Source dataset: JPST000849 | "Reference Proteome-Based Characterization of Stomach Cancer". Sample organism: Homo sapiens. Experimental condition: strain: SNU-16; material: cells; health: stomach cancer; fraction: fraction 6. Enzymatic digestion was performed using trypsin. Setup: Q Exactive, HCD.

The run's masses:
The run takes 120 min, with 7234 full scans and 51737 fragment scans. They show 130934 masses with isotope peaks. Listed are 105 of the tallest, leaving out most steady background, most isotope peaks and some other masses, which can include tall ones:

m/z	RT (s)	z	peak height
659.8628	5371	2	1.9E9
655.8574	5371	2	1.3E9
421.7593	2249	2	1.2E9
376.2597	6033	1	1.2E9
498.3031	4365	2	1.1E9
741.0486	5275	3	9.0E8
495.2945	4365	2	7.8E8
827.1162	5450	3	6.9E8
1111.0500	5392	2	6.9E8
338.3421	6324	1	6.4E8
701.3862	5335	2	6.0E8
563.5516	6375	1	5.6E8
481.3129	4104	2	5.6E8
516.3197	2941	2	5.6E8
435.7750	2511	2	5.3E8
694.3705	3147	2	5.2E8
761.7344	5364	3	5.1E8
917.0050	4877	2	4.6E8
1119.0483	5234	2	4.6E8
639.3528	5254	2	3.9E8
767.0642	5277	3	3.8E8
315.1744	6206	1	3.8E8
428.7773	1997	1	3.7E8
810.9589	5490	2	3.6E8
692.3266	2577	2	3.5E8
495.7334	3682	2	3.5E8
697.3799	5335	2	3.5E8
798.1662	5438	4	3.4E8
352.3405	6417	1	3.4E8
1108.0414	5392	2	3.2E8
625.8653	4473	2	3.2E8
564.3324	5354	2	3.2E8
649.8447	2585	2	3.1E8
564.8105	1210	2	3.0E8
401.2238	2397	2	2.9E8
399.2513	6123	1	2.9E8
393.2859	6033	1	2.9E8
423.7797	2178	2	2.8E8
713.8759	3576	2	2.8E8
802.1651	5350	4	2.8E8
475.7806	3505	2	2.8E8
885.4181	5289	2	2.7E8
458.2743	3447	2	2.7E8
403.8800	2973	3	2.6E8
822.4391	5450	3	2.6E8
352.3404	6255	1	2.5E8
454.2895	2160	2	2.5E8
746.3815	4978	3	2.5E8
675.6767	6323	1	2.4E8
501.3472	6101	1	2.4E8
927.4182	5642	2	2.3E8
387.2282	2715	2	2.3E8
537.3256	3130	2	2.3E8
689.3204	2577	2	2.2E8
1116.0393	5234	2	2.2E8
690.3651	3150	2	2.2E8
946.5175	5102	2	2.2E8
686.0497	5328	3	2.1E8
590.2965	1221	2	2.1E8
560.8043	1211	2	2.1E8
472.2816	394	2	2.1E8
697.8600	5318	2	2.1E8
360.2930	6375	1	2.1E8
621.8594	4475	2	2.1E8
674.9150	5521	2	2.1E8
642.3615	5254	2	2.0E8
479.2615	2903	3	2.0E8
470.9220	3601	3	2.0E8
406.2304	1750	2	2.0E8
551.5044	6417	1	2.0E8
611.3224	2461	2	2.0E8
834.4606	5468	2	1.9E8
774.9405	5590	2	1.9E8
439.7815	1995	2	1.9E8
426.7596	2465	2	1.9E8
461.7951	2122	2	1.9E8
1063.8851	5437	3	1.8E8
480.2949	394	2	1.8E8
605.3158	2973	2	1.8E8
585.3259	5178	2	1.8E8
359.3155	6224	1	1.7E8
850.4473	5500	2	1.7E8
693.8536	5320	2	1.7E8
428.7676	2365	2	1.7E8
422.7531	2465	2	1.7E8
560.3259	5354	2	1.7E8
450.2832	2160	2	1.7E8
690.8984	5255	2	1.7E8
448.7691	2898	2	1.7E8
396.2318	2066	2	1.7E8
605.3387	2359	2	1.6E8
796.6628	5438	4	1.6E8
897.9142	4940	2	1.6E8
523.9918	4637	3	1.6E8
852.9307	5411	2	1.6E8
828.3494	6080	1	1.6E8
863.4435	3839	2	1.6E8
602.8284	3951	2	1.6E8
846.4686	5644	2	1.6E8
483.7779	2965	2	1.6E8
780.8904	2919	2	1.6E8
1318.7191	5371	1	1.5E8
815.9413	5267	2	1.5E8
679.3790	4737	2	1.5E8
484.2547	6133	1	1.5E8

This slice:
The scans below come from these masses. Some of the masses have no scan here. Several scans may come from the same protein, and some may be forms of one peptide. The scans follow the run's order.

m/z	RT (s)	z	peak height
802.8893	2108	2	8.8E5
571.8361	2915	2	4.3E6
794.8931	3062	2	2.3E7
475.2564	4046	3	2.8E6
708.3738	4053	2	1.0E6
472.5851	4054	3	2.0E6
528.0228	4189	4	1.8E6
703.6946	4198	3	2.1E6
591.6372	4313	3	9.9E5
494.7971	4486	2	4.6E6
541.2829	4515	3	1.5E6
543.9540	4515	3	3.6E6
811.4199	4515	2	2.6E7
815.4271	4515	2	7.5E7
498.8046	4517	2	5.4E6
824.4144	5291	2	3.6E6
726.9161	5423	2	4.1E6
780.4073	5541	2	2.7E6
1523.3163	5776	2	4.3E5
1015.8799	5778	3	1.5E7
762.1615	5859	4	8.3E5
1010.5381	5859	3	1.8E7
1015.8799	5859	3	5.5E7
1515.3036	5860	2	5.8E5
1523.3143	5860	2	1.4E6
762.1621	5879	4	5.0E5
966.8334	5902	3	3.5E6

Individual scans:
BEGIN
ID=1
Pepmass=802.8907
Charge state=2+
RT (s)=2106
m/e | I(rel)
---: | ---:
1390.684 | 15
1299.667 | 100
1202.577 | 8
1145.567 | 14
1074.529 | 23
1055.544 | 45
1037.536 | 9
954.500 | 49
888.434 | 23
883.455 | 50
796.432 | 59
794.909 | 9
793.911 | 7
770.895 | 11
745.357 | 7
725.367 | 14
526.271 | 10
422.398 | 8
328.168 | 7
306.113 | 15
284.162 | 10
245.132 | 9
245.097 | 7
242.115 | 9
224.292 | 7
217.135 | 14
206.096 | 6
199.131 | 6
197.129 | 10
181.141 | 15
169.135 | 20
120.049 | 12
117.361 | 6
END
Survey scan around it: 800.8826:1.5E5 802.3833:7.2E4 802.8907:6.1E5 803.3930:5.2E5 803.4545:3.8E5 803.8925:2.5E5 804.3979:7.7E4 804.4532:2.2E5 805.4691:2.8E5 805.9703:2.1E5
Suggested sequence: SAM[Oxidation]PFTASPASSTTAR[Label:13C(6)] (highly likely)
Assigned peaks: 181.14 is y1 +R[Label:13C(6)], 796.43 is y8, 883.46 is y9 +S, 954.50 is y10 +A, 1055.54 is y11 +T, 1299.67 is y13 +PF, 306.11 is b3 +SAM[Oxidation], 1037.54 is y11-H2O, 242.12 is b3-CH4SO, 745.36 is b8-CH4SO, 770.90 is parent-CH4SO++, 217.14 is internal PF-CO, 245.10 is internal M[Oxidation]P, 245.13 is internal PF

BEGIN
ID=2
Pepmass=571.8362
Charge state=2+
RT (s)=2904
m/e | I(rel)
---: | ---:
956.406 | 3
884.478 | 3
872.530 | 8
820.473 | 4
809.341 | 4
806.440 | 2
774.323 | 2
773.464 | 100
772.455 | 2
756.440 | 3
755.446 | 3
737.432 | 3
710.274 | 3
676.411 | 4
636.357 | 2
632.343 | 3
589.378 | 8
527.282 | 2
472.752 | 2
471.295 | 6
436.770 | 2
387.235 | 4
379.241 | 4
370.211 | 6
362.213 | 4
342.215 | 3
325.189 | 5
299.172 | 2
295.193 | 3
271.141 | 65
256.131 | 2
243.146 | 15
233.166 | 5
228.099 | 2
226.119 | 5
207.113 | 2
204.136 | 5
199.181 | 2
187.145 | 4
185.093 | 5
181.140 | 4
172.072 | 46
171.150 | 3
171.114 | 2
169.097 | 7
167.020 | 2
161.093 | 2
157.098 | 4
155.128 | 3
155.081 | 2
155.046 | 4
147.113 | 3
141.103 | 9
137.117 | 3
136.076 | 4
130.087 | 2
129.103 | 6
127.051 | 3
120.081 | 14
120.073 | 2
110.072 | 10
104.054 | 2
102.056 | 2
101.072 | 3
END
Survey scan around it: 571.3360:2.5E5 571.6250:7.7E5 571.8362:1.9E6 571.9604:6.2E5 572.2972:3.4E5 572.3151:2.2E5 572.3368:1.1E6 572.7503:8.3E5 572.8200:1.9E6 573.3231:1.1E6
Suggested sequence: GNVVPSPLPTR[Label:13C(6)] (almost certain)
Assigned peaks: 181.14 is y1 +R[Label:13C(6)], 379.24 is y3 +PT, 589.38 is y5 +PL, 295.19 is y5++, 676.41 is y6 +S, 773.46 is y7 +P, 387.24 is y7++, 872.53 is y8 +V, 436.77 is y8++, 172.07 is b2 +GN, 271.14 is b3 +V, 370.21 is b4 +V, 362.21 is y3-NH3, 755.45 is y7-H2O, 756.44 is y7-NH3, 155.05 is b2-NH3, 243.15 is a3, 342.22 is a4, 157.10 is internal PS-CO, 185.09 is internal PS

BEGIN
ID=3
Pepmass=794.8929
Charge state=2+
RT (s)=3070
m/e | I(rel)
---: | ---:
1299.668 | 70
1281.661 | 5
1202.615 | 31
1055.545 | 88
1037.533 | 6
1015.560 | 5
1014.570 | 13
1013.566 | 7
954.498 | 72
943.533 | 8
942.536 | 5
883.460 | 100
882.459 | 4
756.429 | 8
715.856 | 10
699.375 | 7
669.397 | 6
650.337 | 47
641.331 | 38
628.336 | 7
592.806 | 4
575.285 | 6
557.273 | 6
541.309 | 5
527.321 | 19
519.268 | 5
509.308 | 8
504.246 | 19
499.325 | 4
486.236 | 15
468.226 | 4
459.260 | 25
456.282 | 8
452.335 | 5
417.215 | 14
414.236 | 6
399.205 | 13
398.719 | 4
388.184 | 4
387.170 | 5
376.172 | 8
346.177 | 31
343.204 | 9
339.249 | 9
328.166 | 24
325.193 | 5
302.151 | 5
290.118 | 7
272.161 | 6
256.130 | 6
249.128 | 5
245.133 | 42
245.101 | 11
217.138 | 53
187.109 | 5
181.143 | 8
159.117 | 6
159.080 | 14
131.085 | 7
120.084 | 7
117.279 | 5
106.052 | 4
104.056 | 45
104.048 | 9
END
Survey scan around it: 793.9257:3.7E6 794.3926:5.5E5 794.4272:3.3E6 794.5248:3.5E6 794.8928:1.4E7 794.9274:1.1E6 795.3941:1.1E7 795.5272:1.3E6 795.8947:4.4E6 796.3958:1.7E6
Compared with scan 1, this peptide measures about 16.00 Da lighter. Recurring here: that scan's y9, y10, y11 and y13. Shifted by that mass: that scan's b3 to 290.12.
Suggested sequence: SAMPFTASPASSTTAR[Label:13C(6)] (almost certain)
Assigned peaks: 541.31 is y5, 628.34 is y6 +S, 699.38 is y7 +A, 398.72 is y8++ +P, 883.46 is y9 +S, 954.50 is y10 +A, 1055.55 is y11 +T, 1202.62 is y12 +F, 1299.67 is y13 +P, 650.34 is y13++, 715.86 is y14++ +M, 290.12 is b3 +SAM, 387.17 is b4 +P, 1037.53 is y11-H2O, 519.27 is y11-H2O++, 592.81 is y12-H2O++, 1281.66 is y13-H2O, 641.33 is y13-H2O++, 256.13 is internal ASP, 328.17 is internal PFT-H2O, 346.18 is internal PFT, 376.17 is internal MPF, 417.22 is internal PFTA, 504.25 is internal PFTAS

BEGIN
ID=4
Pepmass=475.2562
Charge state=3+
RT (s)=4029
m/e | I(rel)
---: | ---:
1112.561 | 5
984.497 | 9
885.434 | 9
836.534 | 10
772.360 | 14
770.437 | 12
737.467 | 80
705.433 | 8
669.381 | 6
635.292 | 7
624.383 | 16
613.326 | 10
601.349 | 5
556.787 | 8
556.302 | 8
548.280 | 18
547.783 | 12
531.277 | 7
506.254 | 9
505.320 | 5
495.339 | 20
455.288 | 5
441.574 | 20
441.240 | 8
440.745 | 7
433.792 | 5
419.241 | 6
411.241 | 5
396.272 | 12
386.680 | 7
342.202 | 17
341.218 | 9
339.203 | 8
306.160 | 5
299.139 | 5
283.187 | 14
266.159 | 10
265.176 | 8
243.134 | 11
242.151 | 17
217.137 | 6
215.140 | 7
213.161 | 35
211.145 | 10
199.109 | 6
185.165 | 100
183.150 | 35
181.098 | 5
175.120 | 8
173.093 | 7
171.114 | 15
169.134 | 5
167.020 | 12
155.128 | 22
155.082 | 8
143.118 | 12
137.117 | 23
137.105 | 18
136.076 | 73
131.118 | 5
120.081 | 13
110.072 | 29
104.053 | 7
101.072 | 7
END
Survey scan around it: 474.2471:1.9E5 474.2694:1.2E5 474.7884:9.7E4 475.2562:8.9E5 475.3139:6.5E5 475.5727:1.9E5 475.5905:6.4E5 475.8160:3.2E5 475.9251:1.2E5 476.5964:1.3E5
Suggested sequence: TPIQVLHEYGMK[Label:13C(6)15N(2)] (almost certain)
Assigned peaks: 155.13 is y1 +K[Label:13C(6)15N(2)], 506.25 is y4 +YGM, 635.29 is y5 +E, 772.36 is y6 +H, 386.68 is y6++, 885.43 is y7 +L, 984.50 is y8 +V, 1112.56 is y9 +Q, 556.79 is y9++, 613.33 is y10++ +I, 441.57 is y11+++ +P, 199.11 is b2 +TP, 137.12 is y1-H2O, 547.78 is y9-H2O++, 548.28 is y9-NH3++, 181.10 is b2-H2O, 171.11 is a2, 339.20 is internal PIQ, 341.22 is internal IQV, 101.07 is imm. Q, 104.05 is imm. M, 110.07 is imm. H, 136.08 is imm. Y

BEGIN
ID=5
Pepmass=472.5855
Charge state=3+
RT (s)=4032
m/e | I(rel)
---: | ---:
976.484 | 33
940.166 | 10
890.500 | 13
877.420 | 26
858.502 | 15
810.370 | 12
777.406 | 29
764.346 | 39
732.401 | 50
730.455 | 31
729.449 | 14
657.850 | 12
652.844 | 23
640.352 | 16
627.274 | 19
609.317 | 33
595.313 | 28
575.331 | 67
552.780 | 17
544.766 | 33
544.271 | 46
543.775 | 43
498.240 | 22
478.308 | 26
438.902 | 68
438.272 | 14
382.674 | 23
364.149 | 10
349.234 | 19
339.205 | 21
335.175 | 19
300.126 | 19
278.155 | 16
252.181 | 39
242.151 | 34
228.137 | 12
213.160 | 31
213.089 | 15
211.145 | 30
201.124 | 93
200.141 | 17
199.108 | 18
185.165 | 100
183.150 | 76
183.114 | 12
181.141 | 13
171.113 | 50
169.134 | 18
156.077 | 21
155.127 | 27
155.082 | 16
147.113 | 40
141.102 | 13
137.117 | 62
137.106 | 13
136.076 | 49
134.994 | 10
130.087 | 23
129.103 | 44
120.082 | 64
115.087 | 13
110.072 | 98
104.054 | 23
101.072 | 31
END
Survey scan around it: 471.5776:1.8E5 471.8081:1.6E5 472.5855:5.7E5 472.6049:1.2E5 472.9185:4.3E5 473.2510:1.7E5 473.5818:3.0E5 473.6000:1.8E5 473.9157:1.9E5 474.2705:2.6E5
Relative to scan 4, the neutral mass is about 8.01 Da lighter. Shared peaks include scan 4's b2. Moved by the same mass, divided by the ion's charge: that scan's y1 to 147.11, y4 to 498.24, y5 to 627.27, y6 to 764.35, y6++ to 382.67.
Suggested sequence: TPIQVLHEYGMK (almost certain)
Assigned peaks: 147.11 is y1 +K, 278.16 is y2 +M, 335.18 is y3 +G, 498.24 is y4 +Y, 627.27 is y5 +E, 764.35 is y6 +H, 382.67 is y6++, 877.42 is y7 +L, 976.48 is y8 +V, 552.78 is y9++ +Q, 609.32 is y10++ +I, 657.85 is y11++ +P, 438.90 is y11+++, 199.11 is b2 +TP, 129.10 is y1-H2O, 130.09 is y1-NH3, 543.78 is y9-H2O++, 544.27 is y9-NH3++, 171.11 is a2, 339.21 is internal PIQ, 438.27 is internal PIQV, 101.07 is imm. Q, 104.05 is imm. M, 110.07 is imm. H, 136.08 is imm. Y

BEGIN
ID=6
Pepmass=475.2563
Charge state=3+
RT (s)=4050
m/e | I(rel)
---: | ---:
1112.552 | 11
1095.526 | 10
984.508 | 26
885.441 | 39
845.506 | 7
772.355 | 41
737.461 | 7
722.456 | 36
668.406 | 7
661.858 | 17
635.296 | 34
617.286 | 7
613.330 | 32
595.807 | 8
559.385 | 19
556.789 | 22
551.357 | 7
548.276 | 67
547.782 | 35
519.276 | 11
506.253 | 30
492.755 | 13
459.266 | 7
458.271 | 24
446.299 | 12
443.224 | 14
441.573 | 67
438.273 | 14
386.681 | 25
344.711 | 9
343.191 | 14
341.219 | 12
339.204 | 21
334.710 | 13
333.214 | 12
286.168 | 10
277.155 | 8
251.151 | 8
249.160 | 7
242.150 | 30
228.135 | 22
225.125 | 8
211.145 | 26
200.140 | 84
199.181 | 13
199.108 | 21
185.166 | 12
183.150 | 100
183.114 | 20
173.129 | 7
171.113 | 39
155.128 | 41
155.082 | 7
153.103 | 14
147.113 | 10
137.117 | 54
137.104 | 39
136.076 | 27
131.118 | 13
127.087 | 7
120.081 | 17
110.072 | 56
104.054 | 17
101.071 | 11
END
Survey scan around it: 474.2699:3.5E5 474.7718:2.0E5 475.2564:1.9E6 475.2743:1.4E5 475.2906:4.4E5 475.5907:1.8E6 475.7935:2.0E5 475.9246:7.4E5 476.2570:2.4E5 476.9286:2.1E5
Same precursor as scan 4 and at about the same time. The peaks in common include that scan's y5, y6, y6++, y7, y8, y9++, y10++ and y11+++.
Suggested sequence: TPIQVLHEYGMK[Label:13C(6)15N(2)] (almost certain)
Assigned peaks: 155.13 is y1 +K[Label:13C(6)15N(2)], 286.17 is y2 +M, 343.19 is y3 +G, 506.25 is y4 +Y, 635.30 is y5 +E, 772.36 is y6 +H, 386.68 is y6++, 885.44 is y7 +L, 443.22 is y7++, 984.51 is y8 +V, 492.76 is y8++, 556.79 is y9++ +Q, 613.33 is y10++ +I, 661.86 is y11++ +P, 441.57 is y11+++, 199.11 is b2 +TP, 137.12 is y1-H2O, 617.29 is y5-H2O, 547.78 is y9-H2O++, 548.28 is y9-NH3++, 171.11 is a2, 183.15 is internal PI-CO, 200.14 is internal QV-CO, 211.15 is internal PI, 228.14 is internal QV, 242.15 is internal IQ, 251.15 is internal LH, 339.20 is internal PIQ, 341.22 is internal IQV, 438.27 is internal PIQV, 551.36 is internal PIQVL, 101.07 is imm. Q, 104.05 is imm. M, 110.07 is imm. H, 136.08 is imm. Y

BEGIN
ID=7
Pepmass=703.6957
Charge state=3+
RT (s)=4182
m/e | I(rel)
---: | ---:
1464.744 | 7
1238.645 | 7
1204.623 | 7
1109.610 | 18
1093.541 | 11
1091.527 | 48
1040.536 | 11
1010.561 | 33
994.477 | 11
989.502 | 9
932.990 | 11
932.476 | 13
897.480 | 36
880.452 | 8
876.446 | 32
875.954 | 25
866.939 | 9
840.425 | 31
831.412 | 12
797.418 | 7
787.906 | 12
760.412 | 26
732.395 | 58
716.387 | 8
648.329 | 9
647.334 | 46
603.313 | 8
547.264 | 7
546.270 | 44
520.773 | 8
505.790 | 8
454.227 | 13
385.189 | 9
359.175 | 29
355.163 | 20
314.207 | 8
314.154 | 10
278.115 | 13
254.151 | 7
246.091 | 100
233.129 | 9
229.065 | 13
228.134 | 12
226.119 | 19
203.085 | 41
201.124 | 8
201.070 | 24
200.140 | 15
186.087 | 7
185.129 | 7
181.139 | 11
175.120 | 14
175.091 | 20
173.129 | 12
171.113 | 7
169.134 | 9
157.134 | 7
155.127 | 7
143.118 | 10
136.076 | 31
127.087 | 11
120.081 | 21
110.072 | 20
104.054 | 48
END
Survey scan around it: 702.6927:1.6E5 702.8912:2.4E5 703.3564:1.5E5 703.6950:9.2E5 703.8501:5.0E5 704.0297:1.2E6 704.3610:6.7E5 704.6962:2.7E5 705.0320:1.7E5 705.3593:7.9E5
Suggested sequence: MNLASEPQEVLHIGSAHNR[Label:13C(6)] (almost certain)
Assigned peaks: 181.14 is y1 +R[Label:13C(6)], 647.33 is y6, 760.41 is y7 +I, 897.48 is y8 +H, 1010.56 is y9 +L, 505.79 is y9++, 1109.61 is y10 +V, 1238.65 is y11 +E, 732.40 is y13++ +PQ, 840.43 is y15++ +SE, 875.95 is y16++ +A, 932.48 is y17++ +L, 989.50 is y18++ +N, 246.09 is b2 +MN, 359.18 is b3 +L, 880.45 is y8-NH3, 787.91 is y14-H2O++, 831.41 is y15-H2O++, 866.94 is y16-H2O++, 229.07 is b2-NH3, 143.12 is internal IG-CO, 157.13 is internal LA-CO, 171.11 is internal IG, 185.13 is internal LA, 200.14 is internal NL-CO, 226.12 is internal PQ, 228.13 is internal NL, 355.16 is internal EPQ, 454.23 is internal PQEV, 104.05 is imm. M, 110.07 is imm. H

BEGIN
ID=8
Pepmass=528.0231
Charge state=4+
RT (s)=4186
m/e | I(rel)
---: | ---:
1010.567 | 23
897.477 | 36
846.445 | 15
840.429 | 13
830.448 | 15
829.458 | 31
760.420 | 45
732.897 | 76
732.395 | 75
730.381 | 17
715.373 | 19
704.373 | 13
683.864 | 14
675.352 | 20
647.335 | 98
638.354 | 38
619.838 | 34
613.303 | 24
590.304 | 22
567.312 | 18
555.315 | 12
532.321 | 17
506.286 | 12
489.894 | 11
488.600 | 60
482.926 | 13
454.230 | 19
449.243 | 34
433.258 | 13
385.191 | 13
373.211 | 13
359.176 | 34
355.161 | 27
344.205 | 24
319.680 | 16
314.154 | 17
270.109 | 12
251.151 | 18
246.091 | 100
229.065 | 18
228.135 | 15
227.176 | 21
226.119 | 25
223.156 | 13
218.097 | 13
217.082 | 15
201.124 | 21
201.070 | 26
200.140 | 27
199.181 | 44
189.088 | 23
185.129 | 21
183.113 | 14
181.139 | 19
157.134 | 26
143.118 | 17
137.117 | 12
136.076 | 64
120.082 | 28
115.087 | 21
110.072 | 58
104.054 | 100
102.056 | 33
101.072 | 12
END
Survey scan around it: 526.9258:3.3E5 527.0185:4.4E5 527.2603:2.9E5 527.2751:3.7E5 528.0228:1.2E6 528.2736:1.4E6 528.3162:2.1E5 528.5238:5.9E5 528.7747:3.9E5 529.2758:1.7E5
Same neutral mass as scan 7, in a different charge state and at about the same time. The peaks in common include scan 7's b3, y1, y6, y7, y8, y9, y13++ and y15++.
Suggested sequence: MNLASEPQEVLHIGSAHNR[Label:13C(6)] (almost certain)
Assigned peaks: 181.14 is y1 +R[Label:13C(6)], 590.30 is y5, 647.34 is y6 +G, 760.42 is y7 +I, 897.48 is y8 +H, 449.24 is y8++, 1010.57 is y9 +L, 555.32 is y10++ +V, 619.84 is y11++ +E, 683.86 is y12++ +Q, 732.40 is y13++ +P, 488.60 is y13+++, 840.43 is y15++ +SE, 246.09 is b2 +MN, 359.18 is b3 +L, 675.35 is y12-NH3++, 229.07 is b2-NH3, 218.10 is a2, 157.13 is internal LA-CO, 185.13 is internal LA, 189.09 is internal SE-CO, 200.14 is internal NL-CO, 217.08 is internal SE, 223.16 is internal LH-CO, 226.12 is internal PQ, 228.14 is internal NL, 251.15 is internal LH, 355.16 is internal EPQ, 454.23 is internal PQEV, 567.31 is internal PQEVL, 704.37 is internal PQEVLH, 101.07 is imm. Q, 102.06 is imm. E, 104.05 is imm. M, 110.07 is imm. H, 732.90 is y13++ iso1

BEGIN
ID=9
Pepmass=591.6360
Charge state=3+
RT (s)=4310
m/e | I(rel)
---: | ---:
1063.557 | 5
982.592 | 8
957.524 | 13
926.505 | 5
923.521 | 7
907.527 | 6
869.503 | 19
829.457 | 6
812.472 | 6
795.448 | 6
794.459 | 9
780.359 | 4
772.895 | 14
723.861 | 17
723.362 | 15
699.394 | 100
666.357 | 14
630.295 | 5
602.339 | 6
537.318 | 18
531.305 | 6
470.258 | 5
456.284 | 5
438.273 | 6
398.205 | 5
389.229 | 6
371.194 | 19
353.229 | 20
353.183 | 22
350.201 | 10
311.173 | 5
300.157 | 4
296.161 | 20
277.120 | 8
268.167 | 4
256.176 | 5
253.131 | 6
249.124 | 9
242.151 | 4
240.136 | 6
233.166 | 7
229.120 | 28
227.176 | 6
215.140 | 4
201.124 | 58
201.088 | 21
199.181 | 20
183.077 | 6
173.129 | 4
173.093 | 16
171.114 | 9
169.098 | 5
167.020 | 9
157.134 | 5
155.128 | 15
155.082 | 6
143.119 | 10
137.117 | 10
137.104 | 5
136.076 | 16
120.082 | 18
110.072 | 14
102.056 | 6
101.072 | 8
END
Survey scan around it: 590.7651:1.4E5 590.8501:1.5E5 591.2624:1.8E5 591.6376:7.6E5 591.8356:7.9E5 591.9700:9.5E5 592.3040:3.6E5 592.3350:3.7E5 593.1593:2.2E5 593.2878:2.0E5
Suggested sequence: DLVGMGHHFLPSEPTK[Label:13C(6)15N(2)] (almost certain)
Assigned peaks: 155.13 is y1 +K[Label:13C(6)15N(2)], 256.18 is y2 +T, 353.23 is y3 +P, 666.36 is y6 +PSE, 926.51 is y8 +FL, 723.36 is y13++, 772.90 is y14++ +V, 229.12 is b2 +DL, 137.12 is y1-H2O, 201.12 is a2, 102.06 is imm. E, 110.07 is imm. H, 120.08 is imm. F, 723.86 is y13++ iso1

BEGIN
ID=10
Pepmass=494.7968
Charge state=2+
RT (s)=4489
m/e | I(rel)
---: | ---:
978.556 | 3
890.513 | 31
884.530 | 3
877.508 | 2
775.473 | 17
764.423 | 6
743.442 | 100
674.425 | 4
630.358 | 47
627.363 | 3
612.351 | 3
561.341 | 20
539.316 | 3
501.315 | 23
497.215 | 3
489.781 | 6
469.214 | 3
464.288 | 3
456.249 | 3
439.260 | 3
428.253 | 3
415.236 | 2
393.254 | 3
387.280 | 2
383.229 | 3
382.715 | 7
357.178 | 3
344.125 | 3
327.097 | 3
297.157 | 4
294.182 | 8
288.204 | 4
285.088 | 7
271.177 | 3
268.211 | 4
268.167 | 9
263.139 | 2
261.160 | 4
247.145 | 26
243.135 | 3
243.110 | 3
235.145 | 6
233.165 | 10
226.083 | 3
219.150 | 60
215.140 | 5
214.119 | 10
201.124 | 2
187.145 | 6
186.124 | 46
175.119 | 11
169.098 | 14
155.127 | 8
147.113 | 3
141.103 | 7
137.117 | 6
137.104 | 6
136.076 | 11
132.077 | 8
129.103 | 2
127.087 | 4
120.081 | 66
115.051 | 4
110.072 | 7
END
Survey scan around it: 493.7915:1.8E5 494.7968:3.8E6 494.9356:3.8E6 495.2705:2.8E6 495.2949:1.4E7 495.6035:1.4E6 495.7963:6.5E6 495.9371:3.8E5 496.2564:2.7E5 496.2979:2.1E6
Suggested sequence: NVTLPAVFK (almost certain)
Assigned peaks: 147.11 is y1 +K, 294.18 is y2 +F, 393.25 is y3 +V, 464.29 is y4 +A, 561.34 is y5 +P, 674.43 is y6 +L, 775.47 is y7 +T, 214.12 is b2 +NV, 428.25 is b4 +TL, 129.10 is y1-H2O, 297.16 is b3-H2O, 186.12 is a2, 268.17 is internal PAV, 383.23 is internal TLPA, 415.24 is internal PAVF, 120.08 is imm. F
Apparently also in the isolation window: VFLENVIR [z=2] - 175.12 is y1, 247.15 is b2, 288.20 is y2, 501.32 is y4, 630.36 is y5, 743.44 is y6, 890.51 is y7

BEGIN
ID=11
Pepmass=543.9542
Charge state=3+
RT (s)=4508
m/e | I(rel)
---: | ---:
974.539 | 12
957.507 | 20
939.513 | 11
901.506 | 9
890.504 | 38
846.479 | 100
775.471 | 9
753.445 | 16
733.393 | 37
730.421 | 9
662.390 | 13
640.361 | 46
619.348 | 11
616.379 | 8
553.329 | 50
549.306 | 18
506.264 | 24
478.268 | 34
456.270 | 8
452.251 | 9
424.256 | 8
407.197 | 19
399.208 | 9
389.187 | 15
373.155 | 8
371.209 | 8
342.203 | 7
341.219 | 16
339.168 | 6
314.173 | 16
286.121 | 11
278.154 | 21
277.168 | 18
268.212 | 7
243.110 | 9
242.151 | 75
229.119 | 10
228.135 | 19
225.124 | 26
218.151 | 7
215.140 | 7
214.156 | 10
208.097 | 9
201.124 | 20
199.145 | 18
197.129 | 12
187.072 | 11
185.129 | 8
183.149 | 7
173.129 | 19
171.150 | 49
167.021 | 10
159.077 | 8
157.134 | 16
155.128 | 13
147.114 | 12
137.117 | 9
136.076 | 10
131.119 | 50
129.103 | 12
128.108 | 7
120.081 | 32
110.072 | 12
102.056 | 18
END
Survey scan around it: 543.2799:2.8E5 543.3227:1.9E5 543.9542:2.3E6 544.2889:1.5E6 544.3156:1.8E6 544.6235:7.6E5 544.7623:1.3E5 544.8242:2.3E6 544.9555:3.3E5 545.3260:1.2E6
Suggested sequence: VTNGAFTGEISPGMIK[Label:13C(6)15N(2)] (almost certain)
Assigned peaks: 155.13 is y1 +K[Label:13C(6)15N(2)], 268.21 is y2 +I, 553.33 is y5 +PGM, 277.17 is y5++, 640.36 is y6 +S, 753.45 is y7 +I, 939.51 is y9 +GE, 201.12 is b2 +VT, 137.12 is y1-H2O, 173.13 is a2, 243.11 is internal NGA, 286.12 is internal PGM, 373.16 is internal SPGM, 399.21 is internal PGMI, 102.06 is imm. E, 120.08 is imm. F

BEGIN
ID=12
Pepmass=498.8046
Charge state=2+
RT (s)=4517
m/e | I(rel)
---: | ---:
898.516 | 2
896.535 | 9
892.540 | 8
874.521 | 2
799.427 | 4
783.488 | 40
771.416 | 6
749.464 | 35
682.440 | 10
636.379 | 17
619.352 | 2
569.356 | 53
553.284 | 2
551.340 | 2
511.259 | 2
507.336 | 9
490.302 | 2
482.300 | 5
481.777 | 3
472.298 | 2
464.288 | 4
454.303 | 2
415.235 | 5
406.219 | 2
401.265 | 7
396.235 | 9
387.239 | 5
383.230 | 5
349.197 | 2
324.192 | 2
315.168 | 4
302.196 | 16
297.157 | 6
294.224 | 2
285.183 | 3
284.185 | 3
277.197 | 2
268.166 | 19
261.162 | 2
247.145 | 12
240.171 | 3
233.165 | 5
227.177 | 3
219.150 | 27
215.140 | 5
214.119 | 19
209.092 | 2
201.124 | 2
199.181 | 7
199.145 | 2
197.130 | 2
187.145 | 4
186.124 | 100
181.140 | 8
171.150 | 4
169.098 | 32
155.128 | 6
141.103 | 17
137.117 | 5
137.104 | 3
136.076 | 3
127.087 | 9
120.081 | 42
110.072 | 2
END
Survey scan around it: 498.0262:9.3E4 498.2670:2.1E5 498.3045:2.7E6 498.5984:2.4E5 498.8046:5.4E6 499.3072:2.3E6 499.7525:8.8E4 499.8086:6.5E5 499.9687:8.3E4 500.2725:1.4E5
Relative to scan 10, the neutral mass is about 8.02 Da heavier. The peaks in common include scan 10's b2. Moved by the same mass: that scan's y1 to 155.13, y2 to 302.20, y3 to 401.27, y4 to 472.30, y5 to 569.36.
Suggested sequence: NVTLPAVFK[Label:13C(6)15N(2)] (almost certain)
Assigned peaks: 155.13 is y1 +K[Label:13C(6)15N(2)], 302.20 is y2 +F, 401.27 is y3 +V, 472.30 is y4 +A, 569.36 is y5 +P, 285.18 is y5++, 682.44 is y6 +L, 783.49 is y7 +T, 214.12 is b2 +NV, 315.17 is b3 +T, 137.12 is y1-H2O, 284.19 is y2-H2O, 297.16 is b3-H2O, 186.12 is a2, 141.10 is internal PA-CO, 169.10 is internal PA, 187.15 is internal TL-CO, 197.13 is internal TL-H2O, 201.12 is internal VT, 215.14 is internal TL, 219.15 is internal VF-CO, 247.15 is internal VF, 268.17 is internal PAV, 383.23 is internal TLPA, 415.24 is internal PAVF, 120.08 is imm. F

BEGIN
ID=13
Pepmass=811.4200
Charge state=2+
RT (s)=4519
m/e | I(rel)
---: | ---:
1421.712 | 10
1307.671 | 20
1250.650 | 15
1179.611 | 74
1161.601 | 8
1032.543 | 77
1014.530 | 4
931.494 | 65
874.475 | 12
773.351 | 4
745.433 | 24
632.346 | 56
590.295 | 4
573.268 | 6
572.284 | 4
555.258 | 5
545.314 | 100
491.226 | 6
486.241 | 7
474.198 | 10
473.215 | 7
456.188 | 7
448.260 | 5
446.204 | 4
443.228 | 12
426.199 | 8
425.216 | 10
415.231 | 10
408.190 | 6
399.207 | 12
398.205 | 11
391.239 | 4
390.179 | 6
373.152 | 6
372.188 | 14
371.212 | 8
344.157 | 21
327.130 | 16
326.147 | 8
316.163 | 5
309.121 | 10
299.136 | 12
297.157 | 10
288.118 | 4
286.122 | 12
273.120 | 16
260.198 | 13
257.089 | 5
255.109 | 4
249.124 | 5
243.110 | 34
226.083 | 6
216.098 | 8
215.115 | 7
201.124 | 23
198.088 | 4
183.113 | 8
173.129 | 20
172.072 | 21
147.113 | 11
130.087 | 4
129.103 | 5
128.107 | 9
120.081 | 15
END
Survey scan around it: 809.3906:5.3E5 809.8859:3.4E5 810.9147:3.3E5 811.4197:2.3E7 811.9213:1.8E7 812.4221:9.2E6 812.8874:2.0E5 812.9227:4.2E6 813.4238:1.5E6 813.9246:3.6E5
Compared with scan 11, this peptide measures about 8.02 Da lighter. Recurring here: scan 11's b2. Moved by the same mass: that scan's y1 to 147.11, y2 to 260.20, y5 to 545.31, y6 to 632.35, y7 to 745.43.
Suggested sequence: VTNGAFTGEISPGMIK (almost certain)
Assigned peaks: 147.11 is y1 +K, 260.20 is y2 +I, 391.24 is y3 +M, 448.26 is y4 +G, 545.31 is y5 +P, 632.35 is y6 +S, 745.43 is y7 +I, 874.48 is y8 +E, 931.49 is y9 +G, 1032.54 is y10 +T, 1179.61 is y11 +F, 1250.65 is y12 +A, 1307.67 is y13 +G, 1421.71 is y14 +N, 201.12 is b2 +VT, 372.19 is b4 +NG, 443.23 is b5 +A, 590.30 is b6 +F, 129.10 is y1-H2O, 130.09 is y1-NH3, 1014.53 is y10-H2O, 1161.60 is y11-H2O, 183.11 is b2-H2O, 297.16 is b3-H2O, 425.22 is b5-H2O, 426.20 is b5-NH3, 572.28 is b6-H2O, 573.27 is b6-NH3, 173.13 is a2, 415.23 is a5, 172.07 is internal NG, 198.09 is internal TN-H2O, 216.10 is internal TN, 243.11 is internal NGA, 249.12 is internal FT, 255.11 is internal TNG-H2O, 273.12 is internal TNG, 286.12 is internal PGM, 288.12 is internal TGE, 344.16 is internal TNGA, 390.18 is internal NGAF, 399.21 is internal PGMI, 120.08 is imm. F

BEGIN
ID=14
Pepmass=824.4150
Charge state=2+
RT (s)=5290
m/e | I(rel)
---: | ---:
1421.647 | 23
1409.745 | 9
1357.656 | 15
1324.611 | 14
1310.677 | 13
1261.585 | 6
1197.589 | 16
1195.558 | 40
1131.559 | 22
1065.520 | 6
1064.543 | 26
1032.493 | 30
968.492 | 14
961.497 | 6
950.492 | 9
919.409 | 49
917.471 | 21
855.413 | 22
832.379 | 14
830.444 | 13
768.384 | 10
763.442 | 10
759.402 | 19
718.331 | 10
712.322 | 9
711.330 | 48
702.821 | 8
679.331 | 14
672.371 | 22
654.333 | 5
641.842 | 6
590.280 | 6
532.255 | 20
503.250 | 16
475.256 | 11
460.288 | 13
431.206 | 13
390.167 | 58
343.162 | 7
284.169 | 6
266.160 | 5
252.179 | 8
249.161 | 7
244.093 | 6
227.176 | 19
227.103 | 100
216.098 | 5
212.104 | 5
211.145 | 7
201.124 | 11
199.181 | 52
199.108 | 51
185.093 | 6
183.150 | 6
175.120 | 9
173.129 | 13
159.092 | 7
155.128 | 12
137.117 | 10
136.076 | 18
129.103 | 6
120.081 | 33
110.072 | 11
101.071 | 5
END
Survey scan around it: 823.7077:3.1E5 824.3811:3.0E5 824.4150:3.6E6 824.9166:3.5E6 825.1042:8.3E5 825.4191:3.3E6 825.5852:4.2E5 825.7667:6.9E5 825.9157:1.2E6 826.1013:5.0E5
Suggested sequence: ILPEYLSNWTM[Oxidation]EK[Label:13C(6)15N(2)] (almost certain)
Assigned peaks: 155.13 is y1 +K[Label:13C(6)15N(2)], 284.17 is y2 +E, 431.21 is y3 +M[Oxidation], 532.26 is y4 +T, 718.33 is y5 +W, 832.38 is y6 +N, 919.41 is y7 +S, 1032.49 is y8 +L, 1195.56 is y9 +Y, 1324.61 is y10 +E, 1421.65 is y11 +P, 711.33 is y11++, 227.18 is b2 +IL, 137.12 is y1-H2O, 266.16 is y2-H2O, 654.33 is y5-CH4SO, 768.38 is y6-CH4SO, 855.41 is y7-CH4SO, 968.49 is y8-CH4SO, 1131.56 is y9-CH4SO, 1357.66 is y11-CH4SO, 679.33 is y11-CH4SO++, 702.82 is y11-NH3++, 199.18 is a2, 390.17 is internal PEY, 503.25 is internal LPEY, 590.28 is internal PEYLS, 136.08 is imm. Y, 159.09 is imm. W

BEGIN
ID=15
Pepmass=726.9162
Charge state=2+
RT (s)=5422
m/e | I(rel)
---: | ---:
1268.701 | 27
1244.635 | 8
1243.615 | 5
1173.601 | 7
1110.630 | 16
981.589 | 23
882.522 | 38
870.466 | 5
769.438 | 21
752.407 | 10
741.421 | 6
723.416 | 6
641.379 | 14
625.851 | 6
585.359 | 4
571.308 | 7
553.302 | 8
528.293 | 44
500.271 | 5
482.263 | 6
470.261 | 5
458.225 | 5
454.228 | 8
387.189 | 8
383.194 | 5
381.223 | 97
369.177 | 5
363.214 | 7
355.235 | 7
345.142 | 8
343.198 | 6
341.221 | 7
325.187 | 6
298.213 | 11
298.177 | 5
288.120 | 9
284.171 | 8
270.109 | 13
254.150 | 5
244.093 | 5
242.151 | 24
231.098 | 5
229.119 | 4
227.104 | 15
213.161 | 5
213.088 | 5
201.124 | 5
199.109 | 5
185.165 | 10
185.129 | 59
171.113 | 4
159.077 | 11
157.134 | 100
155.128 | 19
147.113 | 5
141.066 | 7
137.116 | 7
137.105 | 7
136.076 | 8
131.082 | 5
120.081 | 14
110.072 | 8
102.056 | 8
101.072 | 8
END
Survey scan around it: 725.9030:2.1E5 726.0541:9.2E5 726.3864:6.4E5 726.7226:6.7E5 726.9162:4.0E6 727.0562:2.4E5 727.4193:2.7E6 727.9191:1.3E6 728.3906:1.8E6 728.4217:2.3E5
Suggested sequence: ALGTEVIQLFPEK[Label:13C(6)15N(2)] (almost certain)
Assigned peaks: 155.13 is y1 +K[Label:13C(6)15N(2)], 284.17 is y2 +E, 381.22 is y3 +P, 528.29 is y4 +F, 641.38 is y5 +L, 769.44 is y6 +Q, 882.52 is y7 +I, 981.59 is y8 +V, 1110.63 is y9 +E, 1268.70 is y11 +GT, 185.13 is b2 +AL, 242.15 is b3 +G, 343.20 is b4 +T, 571.31 is b6 +EV, 137.12 is y1-H2O, 363.21 is y3-H2O, 752.41 is y6-NH3, 625.85 is y11-H2O++, 325.19 is b4-H2O, 454.23 is b5-H2O, 553.30 is b6-H2O, 157.13 is a2, 131.08 is internal GT-CO, 141.07 is internal GT-H2O, 159.08 is internal GT, 171.11 is internal LG, 185.17 is internal VI-CO, 199.11 is internal PE-CO, 201.12 is internal EV-CO, 213.09 is internal TE-H2O, 213.16 is internal VI, 227.10 is internal PE, 229.12 is internal EV, 231.10 is internal TE, 270.11 is internal GTE-H2O, 288.12 is internal GTE, 341.22 is internal VIQ, 355.24 is internal IQL, 387.19 is internal GTEV, 470.26 is internal EVIQ, 101.07 is imm. Q, 102.06 is imm. E, 120.08 is imm. F

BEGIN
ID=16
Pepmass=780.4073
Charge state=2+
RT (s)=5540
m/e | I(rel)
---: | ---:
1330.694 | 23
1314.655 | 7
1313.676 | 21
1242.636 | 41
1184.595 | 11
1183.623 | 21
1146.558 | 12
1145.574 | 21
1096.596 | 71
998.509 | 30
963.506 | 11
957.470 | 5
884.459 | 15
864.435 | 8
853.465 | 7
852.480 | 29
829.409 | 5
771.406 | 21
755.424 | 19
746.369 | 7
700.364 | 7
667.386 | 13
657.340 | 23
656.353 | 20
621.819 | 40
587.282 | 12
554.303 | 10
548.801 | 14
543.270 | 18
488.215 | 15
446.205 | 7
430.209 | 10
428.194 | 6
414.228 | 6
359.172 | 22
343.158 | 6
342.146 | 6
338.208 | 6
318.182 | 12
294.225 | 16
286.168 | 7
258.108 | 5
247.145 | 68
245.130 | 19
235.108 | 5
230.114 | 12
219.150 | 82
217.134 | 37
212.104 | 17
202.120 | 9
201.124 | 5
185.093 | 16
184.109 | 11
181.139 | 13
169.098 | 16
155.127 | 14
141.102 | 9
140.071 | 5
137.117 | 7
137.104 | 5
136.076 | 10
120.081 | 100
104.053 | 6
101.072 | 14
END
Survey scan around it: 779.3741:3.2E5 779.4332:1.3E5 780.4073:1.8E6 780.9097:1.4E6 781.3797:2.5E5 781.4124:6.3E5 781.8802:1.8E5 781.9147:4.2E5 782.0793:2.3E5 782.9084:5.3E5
Suggested sequence: FVAPFNEVIEQMK[Label:13C(6)15N(2)] (almost certain)
Assigned peaks: 155.13 is y1 +K[Label:13C(6)15N(2)], 286.17 is y2 +M, 414.23 is y3 +Q, 543.27 is y4 +E, 656.35 is y5 +I, 755.42 is y6 +V, 884.46 is y7 +E, 998.51 is y8 +N, 1145.57 is y9 +F, 1242.64 is y10 +P, 621.82 is y10++, 1313.68 is y11 +A, 657.34 is y11++, 247.15 is b2 +FV, 318.18 is b3 +A, 137.12 is y1-H2O, 219.15 is a2, 771.41 is parent-H2O++, 141.10 is internal AP-CO, 169.10 is internal AP, 217.13 is internal PF-CO, 230.11 is internal EQ-CO, 245.13 is internal PF, 258.11 is internal EQ, 359.17 is internal PFN, 430.21 is internal APFN, 488.22 is internal PFNE, 587.28 is internal PFNEV, 700.36 is internal PFNEVI, 101.07 is imm. Q, 104.05 is imm. M, 120.08 is imm. F

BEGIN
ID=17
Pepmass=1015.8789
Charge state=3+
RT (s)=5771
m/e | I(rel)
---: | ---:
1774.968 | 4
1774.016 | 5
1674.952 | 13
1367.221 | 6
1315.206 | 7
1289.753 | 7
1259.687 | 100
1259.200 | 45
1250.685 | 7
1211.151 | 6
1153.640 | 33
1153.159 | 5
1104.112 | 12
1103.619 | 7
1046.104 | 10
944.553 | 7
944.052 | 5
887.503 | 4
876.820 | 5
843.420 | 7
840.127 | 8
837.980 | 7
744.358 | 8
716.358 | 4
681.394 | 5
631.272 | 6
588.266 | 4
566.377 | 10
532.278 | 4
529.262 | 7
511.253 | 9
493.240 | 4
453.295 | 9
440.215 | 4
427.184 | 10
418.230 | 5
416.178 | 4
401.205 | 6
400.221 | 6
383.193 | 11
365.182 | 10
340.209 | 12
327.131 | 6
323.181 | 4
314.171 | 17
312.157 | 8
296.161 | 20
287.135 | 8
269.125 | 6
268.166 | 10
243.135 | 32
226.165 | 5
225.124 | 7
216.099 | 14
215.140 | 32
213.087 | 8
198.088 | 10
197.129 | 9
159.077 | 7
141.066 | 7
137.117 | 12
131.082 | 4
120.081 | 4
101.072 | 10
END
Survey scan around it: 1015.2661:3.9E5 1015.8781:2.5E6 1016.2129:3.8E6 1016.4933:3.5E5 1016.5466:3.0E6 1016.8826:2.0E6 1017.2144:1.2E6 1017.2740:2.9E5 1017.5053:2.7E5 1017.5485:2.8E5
Suggested sequence: ELASQPDVDGFLVGGASLK[Label:13C(6)15N(2)]PEFVDIINAK[Label:13C(6)15N(2)] (almost certain)
Assigned peaks: 226.17 is y2 +AK[Label:13C(6)15N(2)], 340.21 is y3 +N, 453.30 is y4 +I, 566.38 is y5 +I, 681.39 is y6 +D, 1153.64 is y10, 1289.75 is y11 +K[Label:13C(6)15N(2)], 1674.95 is y16, 837.98 is y16++, 1774.02 is y17 +V, 887.50 is y17++, 944.05 is y18++ +L, 1046.10 is y20++ +GF, 1103.62 is y21++ +D, 1153.16 is y22++ +V, 1259.20 is y24++ +PD, 243.14 is b2 +EL, 314.17 is b3 +A, 401.21 is b4 +S, 529.26 is b5 +Q, 137.12 is y1-H2O, 323.18 is y3-NH3, 1250.69 is y24-NH3++, 225.12 is b2-H2O, 296.16 is b3-H2O, 383.19 is b4-H2O, 511.25 is b5-H2O, 215.14 is a2, 131.08 is internal AS-CO, 141.07 is internal AS-H2O, 159.08 is internal AS, 198.09 is internal SQ-H2O, 213.09 is internal PD, 216.10 is internal SQ, 269.13 is internal ASQ-H2O, 287.14 is internal ASQ, 312.16 is internal PDV, 400.22 is internal LASQ, 427.18 is internal PDVD, 440.22 is internal QPDV, 588.27 is internal PEFVD, 631.27 is internal PDVDGF, 101.07 is imm. Q, 120.08 is imm. F, 944.55 is y18++ iso1, 1104.11 is y21++ iso1

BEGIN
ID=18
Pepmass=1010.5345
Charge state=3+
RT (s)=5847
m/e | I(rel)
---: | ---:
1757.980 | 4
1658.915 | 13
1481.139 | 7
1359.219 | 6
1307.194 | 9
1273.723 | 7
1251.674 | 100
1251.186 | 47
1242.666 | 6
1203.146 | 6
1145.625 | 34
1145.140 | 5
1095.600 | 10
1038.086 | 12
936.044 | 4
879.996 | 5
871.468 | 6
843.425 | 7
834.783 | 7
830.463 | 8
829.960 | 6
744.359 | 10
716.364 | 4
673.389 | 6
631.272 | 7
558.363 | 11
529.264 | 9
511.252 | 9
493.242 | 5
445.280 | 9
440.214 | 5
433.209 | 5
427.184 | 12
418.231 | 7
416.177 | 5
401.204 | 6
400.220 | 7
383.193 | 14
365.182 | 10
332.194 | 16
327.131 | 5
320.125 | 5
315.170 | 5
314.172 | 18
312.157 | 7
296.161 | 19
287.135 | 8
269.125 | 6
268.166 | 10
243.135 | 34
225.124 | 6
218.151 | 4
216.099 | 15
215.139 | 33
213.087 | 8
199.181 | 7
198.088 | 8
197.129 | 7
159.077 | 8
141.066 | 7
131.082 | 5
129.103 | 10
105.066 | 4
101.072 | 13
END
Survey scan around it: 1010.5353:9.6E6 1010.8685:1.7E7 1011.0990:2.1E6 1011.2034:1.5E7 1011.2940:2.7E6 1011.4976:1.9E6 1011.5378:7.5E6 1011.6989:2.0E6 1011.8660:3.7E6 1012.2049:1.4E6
Compared with scan 17, this peptide measures about 16.03 Da lighter. Recurring here: scan 17's b2, b3, b4 and b5. Moved by the same mass, divided by the ion's charge: that scan's y11 to 1273.72, y16 to 1658.92, y16++ to 829.96, y17 to 1757.98, y18++ to 936.04.
Suggested sequence: ELASQPDVDGFLVGGASLKPEFVDIINAK (almost certain)
Assigned peaks: 218.15 is y2 +AK, 332.19 is y3 +N, 445.28 is y4 +I, 558.36 is y5 +I, 673.39 is y6 +D, 1145.63 is y10, 1273.72 is y11 +K, 1658.92 is y16, 829.96 is y16++, 1757.98 is y17 +V, 936.04 is y18++ +L, 1038.09 is y20++ +GF, 1095.60 is y21++ +D, 1145.14 is y22++ +V, 1251.19 is y24++ +PD, 243.14 is b2 +EL, 314.17 is b3 +A, 401.20 is b4 +S, 529.26 is b5 +Q, 129.10 is y1-H2O, 315.17 is y3-NH3, 1242.67 is y24-NH3++, 225.12 is b2-H2O, 296.16 is b3-H2O, 383.19 is b4-H2O, 511.25 is b5-H2O, 215.14 is a2, 131.08 is internal AS-CO, 141.07 is internal AS-H2O, 159.08 is internal AS, 198.09 is internal SQ-H2O, 213.09 is internal PD, 216.10 is internal SQ, 269.13 is internal ASQ-H2O, 287.14 is internal ASQ, 312.16 is internal PDV, 320.13 is internal DGF, 400.22 is internal LASQ, 427.18 is internal PDVD, 433.21 is internal DGFL, 440.21 is internal QPDV, 631.27 is internal PDVDGF, 101.07 is imm. Q, 830.46 is y16++ iso1

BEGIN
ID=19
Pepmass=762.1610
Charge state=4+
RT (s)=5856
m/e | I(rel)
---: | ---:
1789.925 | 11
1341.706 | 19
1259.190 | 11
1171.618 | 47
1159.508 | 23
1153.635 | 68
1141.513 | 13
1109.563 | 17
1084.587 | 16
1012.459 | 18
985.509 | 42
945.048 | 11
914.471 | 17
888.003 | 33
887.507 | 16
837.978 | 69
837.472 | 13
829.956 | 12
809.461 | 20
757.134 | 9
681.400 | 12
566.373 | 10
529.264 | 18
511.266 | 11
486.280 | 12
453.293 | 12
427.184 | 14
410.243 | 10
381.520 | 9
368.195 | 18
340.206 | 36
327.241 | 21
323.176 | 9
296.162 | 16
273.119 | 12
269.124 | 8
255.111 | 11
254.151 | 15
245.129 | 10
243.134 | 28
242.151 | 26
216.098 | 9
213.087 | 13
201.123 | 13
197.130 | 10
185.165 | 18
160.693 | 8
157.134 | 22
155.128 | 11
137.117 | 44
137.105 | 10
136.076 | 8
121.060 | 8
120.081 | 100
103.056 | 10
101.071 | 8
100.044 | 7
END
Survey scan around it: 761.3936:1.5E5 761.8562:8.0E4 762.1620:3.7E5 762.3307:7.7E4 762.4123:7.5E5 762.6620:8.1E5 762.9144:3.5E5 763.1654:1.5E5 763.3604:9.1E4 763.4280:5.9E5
Same neutral mass as scan 17, at another charge. Shared peaks include that scan's y3, y4, y5, y6, y10, y16++, y17++ and y24++.
Suggested sequence: ELASQPDVDGFLVGGASLK[Label:13C(6)15N(2)]PEFVDIINAK[Label:13C(6)15N(2)] (highly likely)
Assigned peaks: 155.13 is y1 +K[Label:13C(6)15N(2)], 340.21 is y3 +NA, 453.29 is y4 +I, 566.37 is y5 +I, 681.40 is y6 +D, 1153.64 is y10, 809.46 is y15++, 837.98 is y16++ +G, 887.51 is y17++ +V, 1259.19 is y24++, 243.13 is b2 +EL, 529.26 is b5 +ASQ, 1012.46 is b10, 1159.51 is b11 +F, 137.12 is y1-H2O, 323.18 is y3-NH3, 296.16 is b3-H2O, 1141.51 is b11-H2O, 201.12 is internal SL, 213.09 is internal PD, 216.10 is internal SQ, 273.12 is internal GGAS, 427.18 is internal PDVD, 101.07 is imm. Q, 120.08 is imm. F, 888.00 is y17++ iso1

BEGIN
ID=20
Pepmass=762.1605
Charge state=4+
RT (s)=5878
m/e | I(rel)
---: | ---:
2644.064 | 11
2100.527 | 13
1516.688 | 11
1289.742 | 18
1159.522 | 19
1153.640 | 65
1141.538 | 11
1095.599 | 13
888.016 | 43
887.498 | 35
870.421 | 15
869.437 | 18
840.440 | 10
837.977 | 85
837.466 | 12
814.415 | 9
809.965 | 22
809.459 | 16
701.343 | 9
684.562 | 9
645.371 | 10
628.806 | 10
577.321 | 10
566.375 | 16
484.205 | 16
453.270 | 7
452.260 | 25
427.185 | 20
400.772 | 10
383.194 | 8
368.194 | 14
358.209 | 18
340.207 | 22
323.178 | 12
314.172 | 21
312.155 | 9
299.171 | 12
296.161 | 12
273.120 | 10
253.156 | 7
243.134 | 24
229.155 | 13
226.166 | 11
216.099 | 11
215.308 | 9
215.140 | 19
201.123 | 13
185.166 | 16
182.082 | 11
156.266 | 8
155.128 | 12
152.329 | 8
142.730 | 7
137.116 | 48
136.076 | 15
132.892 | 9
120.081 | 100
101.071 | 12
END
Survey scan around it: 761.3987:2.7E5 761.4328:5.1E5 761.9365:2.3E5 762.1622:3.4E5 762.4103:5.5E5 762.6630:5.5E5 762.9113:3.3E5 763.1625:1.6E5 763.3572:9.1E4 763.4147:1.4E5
The same neutral mass as scan 17, at another charge, but 2 min later. The peaks in common include that scan's b3, y2, y3, y5, y10, y11, y16++ and y17++.
Suggested sequence: ELASQPDVDGFLVGGASLK[Label:13C(6)15N(2)]PEFVDIINAK[Label:13C(6)15N(2)] (highly likely)
Assigned peaks: 155.13 is y1 +K[Label:13C(6)15N(2)], 226.17 is y2 +A, 340.21 is y3 +N, 566.38 is y5 +II, 1153.64 is y10, 577.32 is y10++, 1289.74 is y11 +K[Label:13C(6)15N(2)], 645.37 is y11++, 809.46 is y15++, 837.98 is y16++ +G, 887.50 is y17++ +V, 243.13 is b2 +EL, 314.17 is b3 +A, 1159.52 is b11, 137.12 is y1-H2O, 323.18 is y3-NH3, 296.16 is b3-H2O, 383.19 is b4-H2O, 1141.54 is b11-H2O, 215.14 is a2, 201.12 is internal SL, 216.10 is internal SQ, 273.12 is internal GGAS, 299.17 is internal INA, 312.16 is internal PDV, 427.19 is internal PDVD, 484.21 is internal PDVDG, 101.07 is imm. Q, 120.08 is imm. F, 809.97 is y15++ iso1

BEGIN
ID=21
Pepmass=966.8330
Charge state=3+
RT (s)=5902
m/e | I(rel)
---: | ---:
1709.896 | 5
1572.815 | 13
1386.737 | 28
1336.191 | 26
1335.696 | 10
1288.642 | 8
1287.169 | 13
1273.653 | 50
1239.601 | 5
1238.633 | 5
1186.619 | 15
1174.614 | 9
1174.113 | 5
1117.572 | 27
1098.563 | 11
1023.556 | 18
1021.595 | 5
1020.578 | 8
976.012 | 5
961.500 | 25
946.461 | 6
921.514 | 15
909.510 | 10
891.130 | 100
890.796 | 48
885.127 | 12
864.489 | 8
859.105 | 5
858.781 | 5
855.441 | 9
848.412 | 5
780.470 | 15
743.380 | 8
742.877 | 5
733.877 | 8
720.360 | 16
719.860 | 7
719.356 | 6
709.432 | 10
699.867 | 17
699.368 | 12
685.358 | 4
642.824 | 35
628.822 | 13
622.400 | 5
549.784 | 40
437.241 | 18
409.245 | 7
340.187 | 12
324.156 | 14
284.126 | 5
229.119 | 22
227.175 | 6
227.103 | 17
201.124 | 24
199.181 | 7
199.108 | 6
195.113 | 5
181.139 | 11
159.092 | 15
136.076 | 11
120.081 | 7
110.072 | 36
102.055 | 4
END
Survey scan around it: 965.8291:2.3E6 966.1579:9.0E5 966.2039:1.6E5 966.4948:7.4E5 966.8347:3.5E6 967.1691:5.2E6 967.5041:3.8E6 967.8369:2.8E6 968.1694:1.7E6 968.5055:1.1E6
Suggested sequence: VEPPELPADLQHWISYNEASSQLLR[Label:13C(6)] (almost certain)
Assigned peaks: 181.14 is y1 +R[Label:13C(6)], 622.40 is y5, 709.43 is y6 +S, 780.47 is y7 +A, 909.51 is y8 +E, 1023.56 is y9 +N, 1186.62 is y10 +Y, 1273.65 is y11 +S, 1386.74 is y12 +I, 1572.82 is y13 +W, 855.44 is y14++ +H, 976.01 is y16++ +LQ, 1117.57 is y19++ +PAD, 1174.11 is y20++ +L, 1238.63 is y21++ +E, 1287.17 is y22++ +P, 1335.70 is y23++ +P, 890.80 is y23+++, 229.12 is b2 +VE, 628.82 is y11-NH3++, 685.36 is y12-NH3++, 201.12 is a2, 195.11 is internal PP, 199.11 is internal EP-CO, 199.18 is internal LL-CO, 227.10 is internal EP, 227.18 is internal LL, 284.13 is internal PAD, 324.16 is internal EPP, 340.19 is internal PEL, 437.24 is internal PPEL, 102.06 is imm. E, 110.07 is imm. H, 136.08 is imm. Y, 159.09 is imm. W, 891.13 is y23+++ iso1, 1174.61 is y20++ iso1, 1336.19 is y23++ iso1

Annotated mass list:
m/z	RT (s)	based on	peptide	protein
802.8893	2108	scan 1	SAM[Oxidation]PFTASPASSTTAR[Label:13C(6)]	PDLIM1
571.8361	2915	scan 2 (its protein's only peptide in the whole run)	GNVVPSPLPTR[Label:13C(6)]	CARHSP1 (rests on one peptide)
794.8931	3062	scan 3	SAMPFTASPASSTTAR[Label:13C(6)]	PDLIM1
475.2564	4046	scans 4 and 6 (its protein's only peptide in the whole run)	TPIQVLHEYGMK[Label:13C(6)15N(2)]	PRKRA (rests on one peptide)
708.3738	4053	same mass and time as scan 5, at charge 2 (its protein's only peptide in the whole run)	TPIQVLHEYGMK	PRKRA (rests on one peptide)
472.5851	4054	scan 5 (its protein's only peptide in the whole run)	TPIQVLHEYGMK	PRKRA (rests on one peptide)
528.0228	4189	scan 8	MNLASEPQEVLHIGSAHNR[Label:13C(6)]	PDLIM1
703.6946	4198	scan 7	MNLASEPQEVLHIGSAHNR[Label:13C(6)]	PDLIM1
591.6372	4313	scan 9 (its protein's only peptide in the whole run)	DLVGMGHHFLPSEPTK[Label:13C(6)15N(2)]	PHC2 (rests on one peptide)
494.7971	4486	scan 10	NVTLPAVFK	RPL4
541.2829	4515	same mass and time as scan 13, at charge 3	VTNGAFTGEISPGMIK	TPI1
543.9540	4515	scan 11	VTNGAFTGEISPGMIK[Label:13C(6)15N(2)]	TPI1
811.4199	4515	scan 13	VTNGAFTGEISPGMIK	TPI1
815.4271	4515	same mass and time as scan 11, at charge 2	VTNGAFTGEISPGMIK[Label:13C(6)15N(2)]	TPI1
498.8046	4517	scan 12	NVTLPAVFK[Label:13C(6)15N(2)]	RPL4
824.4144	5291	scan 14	ILPEYLSNWTM[Oxidation]EK[Label:13C(6)15N(2)]	AIFM1
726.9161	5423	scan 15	ALGTEVIQLFPEK[Label:13C(6)15N(2)]	AIFM1
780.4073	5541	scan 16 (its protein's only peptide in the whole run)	FVAPFNEVIEQMK[Label:13C(6)15N(2)]	BRAP (rests on one peptide)
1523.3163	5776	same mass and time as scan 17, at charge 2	ELASQPDVDGFLVGGASLK[Label:13C(6)15N(2)]PEFVDIINAK[Label:13C(6)15N(2)]	TPI1
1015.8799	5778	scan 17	ELASQPDVDGFLVGGASLK[Label:13C(6)15N(2)]PEFVDIINAK[Label:13C(6)15N(2)]	TPI1
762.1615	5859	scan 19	ELASQPDVDGFLVGGASLK[Label:13C(6)15N(2)]PEFVDIINAK[Label:13C(6)15N(2)]	TPI1
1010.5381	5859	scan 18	ELASQPDVDGFLVGGASLKPEFVDIINAK	TPI1
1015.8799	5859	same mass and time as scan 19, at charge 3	ELASQPDVDGFLVGGASLK[Label:13C(6)15N(2)]PEFVDIINAK[Label:13C(6)15N(2)]	TPI1
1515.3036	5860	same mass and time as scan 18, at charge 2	ELASQPDVDGFLVGGASLKPEFVDIINAK	TPI1
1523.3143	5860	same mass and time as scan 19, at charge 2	ELASQPDVDGFLVGGASLK[Label:13C(6)15N(2)]PEFVDIINAK[Label:13C(6)15N(2)]	TPI1
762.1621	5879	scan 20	ELASQPDVDGFLVGGASLK[Label:13C(6)15N(2)]PEFVDIINAK[Label:13C(6)15N(2)]	TPI1
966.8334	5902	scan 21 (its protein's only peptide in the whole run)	VEPPELPADLQHWISYNEASSQLLR[Label:13C(6)]	THEM6 (rests on one peptide)

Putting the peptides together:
- Scans 1, 3, 7 and 8: 2 peptides of PDZ and LIM domain protein 1 (PDLIM1, O00151). These scans cover residues 104-138 of its 329 residues.
- Scans 11, 13, 17, 18, 19 and 20: 2 peptides of Triosephosphate isomerase (TPI1, P60174). These scans cover residues 70-85 and 220-248 of its 249 residues.
- Scans 14 and 15: 2 peptides of Apoptosis-inducing factor 1, mitochondrial (AIFM1, O95831). These scans cover residues 325-337 and 343-355 of its 613 residues.